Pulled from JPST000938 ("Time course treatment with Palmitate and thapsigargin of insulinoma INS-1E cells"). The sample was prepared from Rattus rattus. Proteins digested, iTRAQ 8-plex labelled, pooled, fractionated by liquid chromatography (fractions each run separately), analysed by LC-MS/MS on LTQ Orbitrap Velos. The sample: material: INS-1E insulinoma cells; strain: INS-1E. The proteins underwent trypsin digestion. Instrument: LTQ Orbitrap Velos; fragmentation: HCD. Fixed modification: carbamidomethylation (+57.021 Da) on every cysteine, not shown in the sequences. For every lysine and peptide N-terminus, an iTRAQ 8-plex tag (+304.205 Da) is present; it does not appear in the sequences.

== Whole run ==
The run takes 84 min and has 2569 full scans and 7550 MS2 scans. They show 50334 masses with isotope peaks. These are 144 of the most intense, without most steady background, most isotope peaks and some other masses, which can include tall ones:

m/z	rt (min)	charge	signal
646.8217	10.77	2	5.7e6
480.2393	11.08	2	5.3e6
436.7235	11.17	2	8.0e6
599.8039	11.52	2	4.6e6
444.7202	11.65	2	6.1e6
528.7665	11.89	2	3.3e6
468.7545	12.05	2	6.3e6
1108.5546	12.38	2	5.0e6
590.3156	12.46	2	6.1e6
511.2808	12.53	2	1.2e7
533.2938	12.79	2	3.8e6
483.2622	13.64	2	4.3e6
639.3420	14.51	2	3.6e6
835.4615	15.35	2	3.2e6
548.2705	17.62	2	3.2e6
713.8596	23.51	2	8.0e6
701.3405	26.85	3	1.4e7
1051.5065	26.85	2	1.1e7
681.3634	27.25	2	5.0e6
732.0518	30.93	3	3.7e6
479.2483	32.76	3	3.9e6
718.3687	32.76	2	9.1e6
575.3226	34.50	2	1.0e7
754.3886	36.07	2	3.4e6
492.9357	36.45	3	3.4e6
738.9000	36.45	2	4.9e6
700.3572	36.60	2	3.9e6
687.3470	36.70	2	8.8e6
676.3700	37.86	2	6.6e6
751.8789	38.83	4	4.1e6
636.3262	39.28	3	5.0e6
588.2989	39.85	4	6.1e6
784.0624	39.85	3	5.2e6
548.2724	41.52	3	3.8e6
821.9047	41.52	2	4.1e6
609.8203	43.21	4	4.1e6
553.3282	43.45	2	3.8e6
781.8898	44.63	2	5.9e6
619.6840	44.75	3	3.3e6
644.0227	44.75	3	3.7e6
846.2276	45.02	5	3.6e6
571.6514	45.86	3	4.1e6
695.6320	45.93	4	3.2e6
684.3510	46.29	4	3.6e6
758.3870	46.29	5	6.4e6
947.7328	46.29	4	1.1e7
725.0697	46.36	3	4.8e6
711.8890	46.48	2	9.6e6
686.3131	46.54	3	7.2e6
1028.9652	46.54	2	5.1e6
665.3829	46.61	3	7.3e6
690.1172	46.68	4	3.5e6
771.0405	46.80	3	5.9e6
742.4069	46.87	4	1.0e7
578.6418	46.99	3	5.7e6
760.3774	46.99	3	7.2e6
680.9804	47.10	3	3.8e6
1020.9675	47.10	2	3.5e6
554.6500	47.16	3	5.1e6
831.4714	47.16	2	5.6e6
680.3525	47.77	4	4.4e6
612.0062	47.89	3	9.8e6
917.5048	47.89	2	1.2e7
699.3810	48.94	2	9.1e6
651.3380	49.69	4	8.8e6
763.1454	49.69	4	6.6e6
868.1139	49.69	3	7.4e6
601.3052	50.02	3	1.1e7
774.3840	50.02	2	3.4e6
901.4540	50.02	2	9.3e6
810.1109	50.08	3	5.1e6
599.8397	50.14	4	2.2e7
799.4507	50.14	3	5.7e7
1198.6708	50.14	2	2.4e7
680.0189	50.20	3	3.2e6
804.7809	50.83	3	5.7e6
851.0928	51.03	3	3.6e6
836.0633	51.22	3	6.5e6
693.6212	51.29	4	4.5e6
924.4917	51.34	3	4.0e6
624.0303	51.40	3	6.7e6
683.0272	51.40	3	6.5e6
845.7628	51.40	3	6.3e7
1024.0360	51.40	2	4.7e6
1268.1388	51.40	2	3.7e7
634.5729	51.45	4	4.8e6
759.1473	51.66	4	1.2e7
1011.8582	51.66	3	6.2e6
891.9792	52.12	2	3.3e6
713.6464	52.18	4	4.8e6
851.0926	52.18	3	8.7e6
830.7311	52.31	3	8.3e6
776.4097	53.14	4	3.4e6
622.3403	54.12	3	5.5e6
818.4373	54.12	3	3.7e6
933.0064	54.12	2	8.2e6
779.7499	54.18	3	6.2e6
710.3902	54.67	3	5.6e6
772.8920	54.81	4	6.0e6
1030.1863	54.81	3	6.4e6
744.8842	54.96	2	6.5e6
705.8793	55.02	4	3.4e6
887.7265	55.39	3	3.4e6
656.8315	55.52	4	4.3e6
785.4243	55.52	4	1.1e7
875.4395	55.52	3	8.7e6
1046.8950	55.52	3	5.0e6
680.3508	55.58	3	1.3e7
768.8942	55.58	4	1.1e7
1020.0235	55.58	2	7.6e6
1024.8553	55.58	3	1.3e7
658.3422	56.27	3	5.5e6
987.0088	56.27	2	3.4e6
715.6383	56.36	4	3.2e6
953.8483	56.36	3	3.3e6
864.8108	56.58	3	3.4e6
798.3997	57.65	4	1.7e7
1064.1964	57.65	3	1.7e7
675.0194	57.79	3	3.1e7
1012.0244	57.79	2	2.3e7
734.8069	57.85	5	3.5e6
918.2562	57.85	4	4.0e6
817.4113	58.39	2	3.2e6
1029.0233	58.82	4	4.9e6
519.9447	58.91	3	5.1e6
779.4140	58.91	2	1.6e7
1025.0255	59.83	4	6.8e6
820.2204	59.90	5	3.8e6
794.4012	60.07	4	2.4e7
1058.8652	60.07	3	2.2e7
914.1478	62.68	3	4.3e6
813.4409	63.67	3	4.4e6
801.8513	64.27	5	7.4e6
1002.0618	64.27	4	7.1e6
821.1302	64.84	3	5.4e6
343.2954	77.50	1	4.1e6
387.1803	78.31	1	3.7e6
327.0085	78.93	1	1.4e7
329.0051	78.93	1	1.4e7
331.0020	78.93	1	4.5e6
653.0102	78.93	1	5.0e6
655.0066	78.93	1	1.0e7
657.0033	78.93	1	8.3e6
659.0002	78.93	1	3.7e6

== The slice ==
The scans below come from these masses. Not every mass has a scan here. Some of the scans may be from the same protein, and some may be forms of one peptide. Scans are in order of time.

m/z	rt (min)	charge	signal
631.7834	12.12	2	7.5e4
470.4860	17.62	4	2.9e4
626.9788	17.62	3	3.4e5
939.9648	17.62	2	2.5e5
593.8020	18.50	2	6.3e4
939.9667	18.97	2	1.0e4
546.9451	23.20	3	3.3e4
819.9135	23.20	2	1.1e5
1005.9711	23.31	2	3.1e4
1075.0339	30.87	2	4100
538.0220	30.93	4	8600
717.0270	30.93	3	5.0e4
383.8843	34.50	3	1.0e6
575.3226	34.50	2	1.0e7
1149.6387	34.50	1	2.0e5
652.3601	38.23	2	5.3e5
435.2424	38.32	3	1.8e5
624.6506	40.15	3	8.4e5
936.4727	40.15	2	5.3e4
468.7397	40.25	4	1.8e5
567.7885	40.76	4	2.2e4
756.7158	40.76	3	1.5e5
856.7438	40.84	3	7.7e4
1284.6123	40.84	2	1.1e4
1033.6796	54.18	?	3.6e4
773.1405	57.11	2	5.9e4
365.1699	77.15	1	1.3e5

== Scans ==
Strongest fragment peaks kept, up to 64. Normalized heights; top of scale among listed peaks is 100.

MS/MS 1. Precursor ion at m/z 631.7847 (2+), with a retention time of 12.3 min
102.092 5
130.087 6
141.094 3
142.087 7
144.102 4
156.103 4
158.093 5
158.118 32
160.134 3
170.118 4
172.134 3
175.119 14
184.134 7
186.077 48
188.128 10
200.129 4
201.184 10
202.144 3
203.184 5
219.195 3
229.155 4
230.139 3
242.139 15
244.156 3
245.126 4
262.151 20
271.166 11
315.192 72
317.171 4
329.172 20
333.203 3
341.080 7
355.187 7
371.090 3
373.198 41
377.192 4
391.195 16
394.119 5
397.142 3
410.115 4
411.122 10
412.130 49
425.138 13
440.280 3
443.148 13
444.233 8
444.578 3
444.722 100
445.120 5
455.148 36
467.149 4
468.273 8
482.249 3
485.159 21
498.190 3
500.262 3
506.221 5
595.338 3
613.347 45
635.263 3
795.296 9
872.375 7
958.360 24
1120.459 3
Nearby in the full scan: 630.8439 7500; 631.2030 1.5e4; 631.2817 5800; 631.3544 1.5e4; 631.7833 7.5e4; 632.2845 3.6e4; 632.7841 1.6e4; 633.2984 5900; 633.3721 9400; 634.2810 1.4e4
Annotated peaks:
175.119: y1
262.151: y2
391.195: y3
506.221: y4
635.263: y5
795.296: y6
468.273: b1
872.375: b4
158.093: y1-NH3
245.126: y2-NH3
440.280: a1
Peptide candidates:
1. YCEDESR, 0.90
Protein: Symplekin scaffold protein (Sympk, A0A0G2K1E5, Rattus norvegicus)

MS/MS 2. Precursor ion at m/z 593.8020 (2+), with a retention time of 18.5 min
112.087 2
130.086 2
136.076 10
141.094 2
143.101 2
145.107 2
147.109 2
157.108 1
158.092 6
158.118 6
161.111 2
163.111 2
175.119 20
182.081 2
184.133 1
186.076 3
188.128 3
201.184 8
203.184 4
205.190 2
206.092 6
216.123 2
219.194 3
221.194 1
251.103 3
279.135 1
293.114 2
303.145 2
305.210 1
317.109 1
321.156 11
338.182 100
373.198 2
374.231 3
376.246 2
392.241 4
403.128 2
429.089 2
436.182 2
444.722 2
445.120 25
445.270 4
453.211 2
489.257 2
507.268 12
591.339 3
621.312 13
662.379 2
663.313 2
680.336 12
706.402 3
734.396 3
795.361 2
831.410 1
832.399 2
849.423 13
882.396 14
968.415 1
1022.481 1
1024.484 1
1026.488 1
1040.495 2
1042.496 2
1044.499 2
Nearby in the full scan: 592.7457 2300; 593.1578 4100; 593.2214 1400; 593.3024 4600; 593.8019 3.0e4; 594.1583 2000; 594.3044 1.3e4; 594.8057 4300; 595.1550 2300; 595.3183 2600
Annotated peaks:
175.119: y1
338.182: y2
453.211: y3
680.336: y5
795.361: y6
392.241: b1
507.268: b2
621.312: b3
734.396: b4
849.423: b5
157.108: y1-H2O
158.092: y1-NH3
321.156: y2-NH3
436.182: y3-NH3
663.313: y5-NH3
489.257: b2-H2O
831.410: b5-H2O
832.399: b5-NH3
706.402: a4
112.087: imm(R-NH3)
136.076: imm(Y)
305.210: whole tag
Peptide candidates:
1. SDNLDYR, 0.99
Protein: Oligophrenin-1 (Ophn1, P0CAX5, Rattus norvegicus)

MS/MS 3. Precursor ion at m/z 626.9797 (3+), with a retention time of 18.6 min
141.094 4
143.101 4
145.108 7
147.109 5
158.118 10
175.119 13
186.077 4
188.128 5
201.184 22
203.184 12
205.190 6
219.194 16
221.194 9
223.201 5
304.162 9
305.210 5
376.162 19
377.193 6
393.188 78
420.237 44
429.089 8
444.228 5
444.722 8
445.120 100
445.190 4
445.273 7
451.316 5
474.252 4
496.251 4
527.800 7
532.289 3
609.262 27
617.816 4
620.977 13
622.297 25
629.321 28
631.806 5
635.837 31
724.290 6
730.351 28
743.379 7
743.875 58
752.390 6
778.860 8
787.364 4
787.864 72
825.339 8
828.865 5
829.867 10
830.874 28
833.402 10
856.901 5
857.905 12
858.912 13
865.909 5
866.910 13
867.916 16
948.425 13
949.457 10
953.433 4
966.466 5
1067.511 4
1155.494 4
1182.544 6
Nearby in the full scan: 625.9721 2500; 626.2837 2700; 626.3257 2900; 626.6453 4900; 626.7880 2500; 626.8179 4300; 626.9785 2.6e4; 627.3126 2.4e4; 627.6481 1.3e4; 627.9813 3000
Annotated peaks:
175.119: y1
393.188: y2
609.262: y4
724.290: y5
825.339: y6
629.321: y7²⁺
730.351: y9²⁺
420.237: b1
622.297: b3
527.800: b4²⁺
635.837: b6²⁺
743.875: b8²⁺
376.162: y2-NH3
620.977: prec-H2O³⁺
305.210: whole tag
Peptide candidates:
1. DSDKTDTDW[Dioxidation]R, 0.90
Protein: Eukaryotic translation initiation factor 4B (Eif4b, Q5RKG9, Rattus norvegicus)

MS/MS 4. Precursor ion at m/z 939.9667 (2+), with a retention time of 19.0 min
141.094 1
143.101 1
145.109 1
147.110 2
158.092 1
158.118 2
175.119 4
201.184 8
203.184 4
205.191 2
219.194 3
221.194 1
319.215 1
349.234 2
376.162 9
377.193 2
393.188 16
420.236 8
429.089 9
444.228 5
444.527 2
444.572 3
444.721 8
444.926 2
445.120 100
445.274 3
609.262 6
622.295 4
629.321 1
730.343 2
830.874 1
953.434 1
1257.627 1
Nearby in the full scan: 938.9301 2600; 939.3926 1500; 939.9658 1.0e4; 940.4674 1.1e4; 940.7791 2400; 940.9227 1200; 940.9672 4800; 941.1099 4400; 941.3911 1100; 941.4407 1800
The same neutral mass as scan 3, at another charge and at about the same time. Recurring here: that scan's b1, b3, y1, y2, y4, y7²⁺ and y9²⁺.
Annotated peaks:
175.119: y1
393.188: y2
609.262: y4
1257.627: y7
629.321: y7²⁺
730.343: y9²⁺
420.236: b1
622.295: b3
158.092: y1-NH3
376.162: y2-NH3
Peptide candidates:
1. DSDKTDTDW[Dioxidation]R, 0.90
Protein: Eukaryotic translation initiation factor 4B (Eif4b, Q5RKG9, Rattus norvegicus)

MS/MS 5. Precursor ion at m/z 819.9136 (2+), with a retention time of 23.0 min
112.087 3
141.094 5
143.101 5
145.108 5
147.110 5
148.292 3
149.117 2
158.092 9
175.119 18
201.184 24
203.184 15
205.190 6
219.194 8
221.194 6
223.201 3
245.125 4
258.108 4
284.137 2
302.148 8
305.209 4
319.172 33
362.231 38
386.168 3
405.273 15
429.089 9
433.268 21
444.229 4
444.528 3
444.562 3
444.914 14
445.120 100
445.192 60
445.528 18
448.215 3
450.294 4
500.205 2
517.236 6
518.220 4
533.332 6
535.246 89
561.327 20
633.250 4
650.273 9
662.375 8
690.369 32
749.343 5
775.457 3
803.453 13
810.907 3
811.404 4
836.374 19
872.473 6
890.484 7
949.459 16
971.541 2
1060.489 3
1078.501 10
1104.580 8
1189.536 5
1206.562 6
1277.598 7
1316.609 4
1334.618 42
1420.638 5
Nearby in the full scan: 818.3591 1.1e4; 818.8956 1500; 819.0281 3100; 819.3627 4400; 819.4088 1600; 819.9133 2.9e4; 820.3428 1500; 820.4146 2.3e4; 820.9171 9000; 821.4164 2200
Annotated peaks:
175.119: y1
319.172: y3
448.215: y4
535.246: y5
650.273: y6
749.343: y7
836.374: y8
949.459: y9
1078.501: y10
1206.562: y11
1277.598: y12
362.231: b1
433.268: b2
561.327: b3
690.369: b4
803.453: b5
890.484: b6
1104.580: b8
158.092: y1-NH3
245.125: y2-NH3
302.148: y3-NH3
517.236: y5-H2O
518.220: y5-NH3
633.250: y6-NH3
1060.489: y10-H2O
1189.536: y11-NH3
872.473: b6-H2O
971.541: b7-H2O
405.273: a2
533.332: a3
662.375: a4
775.457: a5
810.907: prec-H2O²⁺
811.404: prec-NH3²⁺
258.108: int QE
112.087: imm(R-NH3)
305.209: whole tag
Peptide candidates:
1. GAQEISVDSEGSR, 0.99
Protein: Biorientation of chromosomes in cell division 1-like 1 (Bod1l1, M0RC54, Rattus norvegicus)

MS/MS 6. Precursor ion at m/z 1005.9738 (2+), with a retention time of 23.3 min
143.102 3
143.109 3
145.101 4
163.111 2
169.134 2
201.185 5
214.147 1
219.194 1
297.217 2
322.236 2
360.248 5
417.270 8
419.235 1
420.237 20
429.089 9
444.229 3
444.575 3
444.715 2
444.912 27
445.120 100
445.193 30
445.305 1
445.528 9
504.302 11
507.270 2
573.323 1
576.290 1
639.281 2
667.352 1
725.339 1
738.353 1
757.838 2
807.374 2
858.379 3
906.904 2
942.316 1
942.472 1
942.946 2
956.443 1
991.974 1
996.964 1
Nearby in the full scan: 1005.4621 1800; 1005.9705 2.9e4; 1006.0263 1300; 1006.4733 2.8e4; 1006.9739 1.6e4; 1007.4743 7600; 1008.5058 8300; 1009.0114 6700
Annotated peaks: no assignments
Peptide candidates: unidentified

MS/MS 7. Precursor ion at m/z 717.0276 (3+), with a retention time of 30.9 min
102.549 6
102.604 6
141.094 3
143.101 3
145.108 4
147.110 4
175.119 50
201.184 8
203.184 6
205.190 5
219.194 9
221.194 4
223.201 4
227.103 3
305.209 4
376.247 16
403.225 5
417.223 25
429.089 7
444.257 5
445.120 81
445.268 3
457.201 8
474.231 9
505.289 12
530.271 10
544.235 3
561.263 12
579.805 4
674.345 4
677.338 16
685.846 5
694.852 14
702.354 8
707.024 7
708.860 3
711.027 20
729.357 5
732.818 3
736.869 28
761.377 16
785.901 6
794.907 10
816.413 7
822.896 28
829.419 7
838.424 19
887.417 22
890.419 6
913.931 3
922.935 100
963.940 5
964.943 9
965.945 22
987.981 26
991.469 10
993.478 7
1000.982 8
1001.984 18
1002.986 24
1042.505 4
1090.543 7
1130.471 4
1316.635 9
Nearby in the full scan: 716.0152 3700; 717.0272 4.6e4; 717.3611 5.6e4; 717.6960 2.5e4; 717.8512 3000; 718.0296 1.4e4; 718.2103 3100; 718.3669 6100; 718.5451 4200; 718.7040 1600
Annotated peaks:
175.119: y1
474.231: y4
561.263: y5
674.345: y6
761.377: y7
890.419: y8
991.469: y9
1090.543: y10
1316.635: y12
736.869: y13²⁺
822.896: y15²⁺
887.417: y16²⁺
376.247: b1
505.289: b2
677.338: b4
417.223: b5²⁺
530.271: b7²⁺
579.805: b8²⁺
694.852: b10²⁺
794.907: b12²⁺
838.424: b13²⁺
987.981: b16²⁺
457.201: y4-NH3
544.235: y5-NH3
816.413: b5-NH3
1042.505: b7-NH3
685.846: b10-H2O²⁺
729.357: b11-H2O²⁺
785.901: b12-H2O²⁺
829.419: b13-H2O²⁺
711.027: prec-H2O³⁺
227.103: int PE
305.209: whole tag
Peptide candidates:
1. AEGDRPEVTESISPSDR, 0.99
Protein: Lysosomal-trafficking regulator (Lyst, A0A8I6B436, Rattus norvegicus)

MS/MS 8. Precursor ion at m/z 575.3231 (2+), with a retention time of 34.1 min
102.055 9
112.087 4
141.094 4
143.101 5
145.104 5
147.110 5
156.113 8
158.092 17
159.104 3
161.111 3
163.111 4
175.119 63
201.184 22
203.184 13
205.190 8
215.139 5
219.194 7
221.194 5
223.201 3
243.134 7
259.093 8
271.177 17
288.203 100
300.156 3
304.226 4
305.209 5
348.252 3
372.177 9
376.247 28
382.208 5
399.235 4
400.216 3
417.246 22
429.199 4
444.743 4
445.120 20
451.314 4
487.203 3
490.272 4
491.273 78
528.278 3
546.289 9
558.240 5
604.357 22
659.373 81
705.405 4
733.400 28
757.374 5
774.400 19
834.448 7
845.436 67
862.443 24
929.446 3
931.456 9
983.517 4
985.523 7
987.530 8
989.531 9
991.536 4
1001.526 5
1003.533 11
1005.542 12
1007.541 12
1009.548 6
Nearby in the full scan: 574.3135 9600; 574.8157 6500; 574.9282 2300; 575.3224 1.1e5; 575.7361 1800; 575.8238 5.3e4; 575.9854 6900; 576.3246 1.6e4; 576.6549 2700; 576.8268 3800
Annotated peaks:
175.119: y1
288.203: y2
417.246: y3
546.289: y4
659.373: y5
774.400: y6
376.247: b1
491.273: b2
604.357: b3
733.400: b4
862.443: b5
158.092: y1-NH3
271.177: y2-NH3
399.235: y3-H2O
400.216: y3-NH3
528.278: y4-H2O
757.374: y6-NH3
348.252: a1
705.405: a4
834.448: a5
215.139: int IE-CO
243.134: int IE
259.093: int EE
372.177: int IEE
487.203: int DIEE
102.055: imm(E)
112.087: imm(R-NH3)
305.209: whole tag
Peptide candidates:
1. ADIEEIR, 0.85
2. ADLEEIR, 0.15
Protein: Nucleobindin-2 (Nucb2, Q9JI85, Rattus norvegicus) (or a close relative)

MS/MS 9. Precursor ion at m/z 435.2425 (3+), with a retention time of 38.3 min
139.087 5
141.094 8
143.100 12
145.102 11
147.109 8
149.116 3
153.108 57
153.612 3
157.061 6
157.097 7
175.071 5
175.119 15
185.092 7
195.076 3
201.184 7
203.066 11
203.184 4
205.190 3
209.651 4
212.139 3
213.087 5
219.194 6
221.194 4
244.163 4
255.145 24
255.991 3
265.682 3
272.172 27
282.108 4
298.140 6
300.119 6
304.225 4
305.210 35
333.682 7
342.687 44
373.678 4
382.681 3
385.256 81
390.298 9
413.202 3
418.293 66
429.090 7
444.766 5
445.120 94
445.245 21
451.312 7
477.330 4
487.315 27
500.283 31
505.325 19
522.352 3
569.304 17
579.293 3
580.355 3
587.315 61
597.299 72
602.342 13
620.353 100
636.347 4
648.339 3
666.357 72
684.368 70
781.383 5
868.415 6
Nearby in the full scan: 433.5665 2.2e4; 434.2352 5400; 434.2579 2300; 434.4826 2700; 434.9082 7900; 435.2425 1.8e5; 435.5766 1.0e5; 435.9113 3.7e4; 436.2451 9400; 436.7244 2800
Annotated peaks:
175.119: y1
272.172: y2
385.256: y3
500.283: y4
587.315: y5
684.368: y6
342.687: y6²⁺
418.293: b1
505.325: b2
620.353: b3
255.145: y2-NH3
569.304: y5-H2O
666.357: y6-H2O
333.682: y6-H2O²⁺
781.383: y7-H2O
868.415: y8-H2O
487.315: b2-H2O
602.342: b3-H2O
390.298: a1
477.330: a2
157.097: int PS-CO
175.071: int SD-CO
185.092: int PS
203.066: int SD
213.087: int DP
282.108: int SDP-H2O
300.119: int SDP
413.202: int PSDL
305.210: whole tag
Peptide candidates:
1. LSDPSDLPR, 0.99
Protein: Exocyst complex component 5 (Exoc5, P97878, Rattus norvegicus)

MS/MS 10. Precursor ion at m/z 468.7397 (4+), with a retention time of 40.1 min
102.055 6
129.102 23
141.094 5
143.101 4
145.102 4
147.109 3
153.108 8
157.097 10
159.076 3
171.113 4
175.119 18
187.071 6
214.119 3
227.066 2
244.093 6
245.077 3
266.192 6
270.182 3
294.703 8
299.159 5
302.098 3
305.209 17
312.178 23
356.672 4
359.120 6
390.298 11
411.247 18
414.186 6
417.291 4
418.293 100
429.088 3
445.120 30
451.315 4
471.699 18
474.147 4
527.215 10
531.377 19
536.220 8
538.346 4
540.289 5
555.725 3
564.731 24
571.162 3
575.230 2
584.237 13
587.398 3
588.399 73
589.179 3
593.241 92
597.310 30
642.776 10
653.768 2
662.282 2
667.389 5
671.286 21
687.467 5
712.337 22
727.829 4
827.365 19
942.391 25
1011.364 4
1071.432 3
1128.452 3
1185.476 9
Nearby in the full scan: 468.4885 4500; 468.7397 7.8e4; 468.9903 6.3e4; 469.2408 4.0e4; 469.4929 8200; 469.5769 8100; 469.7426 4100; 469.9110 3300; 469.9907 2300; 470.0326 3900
Annotated peaks:
175.119: y1
312.178: y2
411.247: y3
540.289: y4
597.310: y5
299.159: y5²⁺
712.337: y6
356.672: y6²⁺
827.365: y7
414.186: y7²⁺
942.391: y8
471.699: y8²⁺
1071.432: y9
536.220: y9²⁺
1128.452: y10
564.731: y10²⁺
1185.476: y11
593.241: y11²⁺
642.776: y12²⁺
671.286: y13²⁺
727.829: y14²⁺
418.293: b1
531.377: b2
588.399: b3
687.467: b4
527.215: y9-H2O²⁺
555.725: y10-H2O²⁺
584.237: y11-H2O²⁺
662.282: y13-H2O²⁺
390.298: a1
129.102: int GV-CO
157.097: int GV
159.076: int GE-CO
171.113: int LG
187.071: int GE
214.119: int GVG
227.066: int ED-H2O
244.093: int GGE
245.077: int ED
270.182: int LGV
302.098: int GED
359.120: int GGED
102.055: imm(E)
305.209: whole tag
Peptide candidates:
1. ILGVGGEDDDGEVHR, 0.99
Protein: Tumor protein p53-inducible protein 11 (Tp53i11, B3DMA0, Rattus norvegicus)

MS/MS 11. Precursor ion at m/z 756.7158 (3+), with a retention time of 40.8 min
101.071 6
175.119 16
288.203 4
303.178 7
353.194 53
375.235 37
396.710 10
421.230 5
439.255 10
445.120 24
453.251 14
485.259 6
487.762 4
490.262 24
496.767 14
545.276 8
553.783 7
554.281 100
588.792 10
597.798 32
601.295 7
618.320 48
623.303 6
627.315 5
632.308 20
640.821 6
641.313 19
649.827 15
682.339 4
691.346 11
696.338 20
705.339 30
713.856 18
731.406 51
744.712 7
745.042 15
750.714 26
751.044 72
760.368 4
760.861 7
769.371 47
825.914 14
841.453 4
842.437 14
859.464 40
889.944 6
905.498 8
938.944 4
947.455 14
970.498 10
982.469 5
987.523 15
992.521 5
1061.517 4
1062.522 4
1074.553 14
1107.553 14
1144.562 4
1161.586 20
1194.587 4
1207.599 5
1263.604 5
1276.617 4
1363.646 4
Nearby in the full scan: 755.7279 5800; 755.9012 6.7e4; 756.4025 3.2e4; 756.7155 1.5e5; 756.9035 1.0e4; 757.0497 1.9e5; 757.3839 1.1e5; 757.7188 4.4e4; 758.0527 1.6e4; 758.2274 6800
Annotated peaks:
175.119: y1
288.203: y2
375.235: y3
490.262: y4
618.320: y5
731.406: y6
859.464: y7
987.523: y8
1074.553: y9
1161.586: y10
1276.617: y11
1363.646: y12
353.194: b3²⁺
396.710: b4²⁺
905.498: b5
453.251: b5²⁺
992.521: b6
496.767: b6²⁺
1107.553: b7
554.281: b7²⁺
1194.587: b8
597.798: b8²⁺
641.313: b9²⁺
705.339: b10²⁺
769.371: b11²⁺
825.914: b12²⁺
889.944: b13²⁺
947.455: b14²⁺
601.295: y5-NH3
841.453: y7-H2O
842.437: y7-NH3
421.230: y7-H2O²⁺
970.498: y8-NH3
485.259: y8-H2O²⁺
1144.562: y10-NH3
487.762: b6-H2O²⁺
545.276: b7-H2O²⁺
588.792: b8-H2O²⁺
1263.604: b9-H2O
632.308: b9-H2O²⁺
696.338: b10-H2O²⁺
760.368: b11-H2O²⁺
760.861: b11-NH3²⁺
938.944: b14-NH3²⁺
982.469: b15-NH3²⁺
750.714: prec-H2O³⁺
751.044: prec-NH3³⁺
101.071: imm(Q)
Peptide candidates:
1. REDSLSDSSQQLQDSLR, 0.99
Protein: ELKS/RAB6-interacting/CAST family member 1 (Erc1, A0A8I6GKZ4, Rattus norvegicus)

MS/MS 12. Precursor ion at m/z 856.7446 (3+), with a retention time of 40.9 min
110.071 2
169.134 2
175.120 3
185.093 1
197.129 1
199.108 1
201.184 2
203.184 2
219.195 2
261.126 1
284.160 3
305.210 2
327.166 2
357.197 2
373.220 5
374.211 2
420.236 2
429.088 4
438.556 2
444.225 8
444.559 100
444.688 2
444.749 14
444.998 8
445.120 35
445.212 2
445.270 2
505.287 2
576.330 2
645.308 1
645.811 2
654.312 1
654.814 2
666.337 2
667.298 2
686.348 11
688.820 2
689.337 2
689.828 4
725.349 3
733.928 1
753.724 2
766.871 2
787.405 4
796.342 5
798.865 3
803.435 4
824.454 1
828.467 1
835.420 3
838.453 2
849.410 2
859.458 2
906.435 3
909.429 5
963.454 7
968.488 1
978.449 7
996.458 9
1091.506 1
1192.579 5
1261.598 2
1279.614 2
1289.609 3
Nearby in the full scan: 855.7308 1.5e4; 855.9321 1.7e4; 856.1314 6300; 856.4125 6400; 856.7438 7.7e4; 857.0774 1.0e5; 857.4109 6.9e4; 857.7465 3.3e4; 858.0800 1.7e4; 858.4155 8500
Annotated peaks:
175.120: y1
373.220: y3
686.348: y6
849.410: y7
906.435: y8
963.454: y9
1091.506: y10
1289.609: y12
645.308: y12²⁺
688.820: y13²⁺
667.298: b3
796.342: b4
909.429: b5
996.458: b6
1192.579: b8
1279.614: b9
445.212: y8-NH3²⁺
978.449: b6-H2O
1261.598: b9-H2O
284.160: int SPV
327.166: int PTQ
305.210: whole tag
Peptide candidates:
1. SCDELSPVSPTQGGYPSEPTR, 0.99
Protein: Protein TANC2 (Tanc2, F1LTE0, Rattus norvegicus)

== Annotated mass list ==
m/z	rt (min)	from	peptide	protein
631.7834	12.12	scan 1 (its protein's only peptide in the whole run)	YCEDESR	Sympk (rests on one peptide)
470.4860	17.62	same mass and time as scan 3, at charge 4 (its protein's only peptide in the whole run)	DSDKTDTDW[Dioxidation]R	Eif4b (rests on one peptide)
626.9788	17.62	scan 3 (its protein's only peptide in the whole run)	DSDKTDTDW[Dioxidation]R	Eif4b (rests on one peptide)
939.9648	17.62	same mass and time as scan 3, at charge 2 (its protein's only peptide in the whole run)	DSDKTDTDW[Dioxidation]R	Eif4b (rests on one peptide)
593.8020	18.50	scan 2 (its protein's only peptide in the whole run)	SDNLDYR	Ophn1 (rests on one peptide)
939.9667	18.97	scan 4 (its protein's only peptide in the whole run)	DSDKTDTDW[Dioxidation]R	Eif4b (rests on one peptide)
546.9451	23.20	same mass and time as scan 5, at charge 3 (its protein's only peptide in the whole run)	GAQEISVDSEGSR	Bod1l1 (rests on one peptide)
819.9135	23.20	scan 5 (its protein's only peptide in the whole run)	GAQEISVDSEGSR	Bod1l1 (rests on one peptide)
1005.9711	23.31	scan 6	no label	-
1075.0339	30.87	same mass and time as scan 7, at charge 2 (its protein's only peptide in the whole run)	AEGDRPEVTESISPSDR	Lyst (rests on one peptide)
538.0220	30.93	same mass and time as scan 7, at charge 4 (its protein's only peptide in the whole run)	AEGDRPEVTESISPSDR	Lyst (rests on one peptide)
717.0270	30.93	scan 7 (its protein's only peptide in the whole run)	AEGDRPEVTESISPSDR	Lyst (rests on one peptide)
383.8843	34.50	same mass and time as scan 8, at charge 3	ADIEEIR	Nucb2 (or a close relative)
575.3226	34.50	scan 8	ADIEEIR	Nucb2 (or a close relative)
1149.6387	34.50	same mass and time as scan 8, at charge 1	ADIEEIR	Nucb2 (or a close relative)
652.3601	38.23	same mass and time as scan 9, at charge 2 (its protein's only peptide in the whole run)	LSDPSDLPR	Exoc5 (rests on one peptide)
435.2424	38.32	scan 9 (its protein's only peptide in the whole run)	LSDPSDLPR	Exoc5 (rests on one peptide)
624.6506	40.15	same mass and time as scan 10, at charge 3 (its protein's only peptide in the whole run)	ILGVGGEDDDGEVHR	Tp53i11 (rests on one peptide)
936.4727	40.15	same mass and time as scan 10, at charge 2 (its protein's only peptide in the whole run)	ILGVGGEDDDGEVHR	Tp53i11 (rests on one peptide)
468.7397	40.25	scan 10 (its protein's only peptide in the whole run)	ILGVGGEDDDGEVHR	Tp53i11 (rests on one peptide)
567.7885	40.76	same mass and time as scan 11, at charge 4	REDSLSDSSQQLQDSLR	Erc1
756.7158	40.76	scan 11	REDSLSDSSQQLQDSLR	Erc1
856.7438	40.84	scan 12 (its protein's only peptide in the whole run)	SCDELSPVSPTQGGYPSEPTR	Tanc2 (rests on one peptide)
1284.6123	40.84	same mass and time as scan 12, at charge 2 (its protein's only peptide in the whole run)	SCDELSPVSPTQGGYPSEPTR	Tanc2 (rests on one peptide)
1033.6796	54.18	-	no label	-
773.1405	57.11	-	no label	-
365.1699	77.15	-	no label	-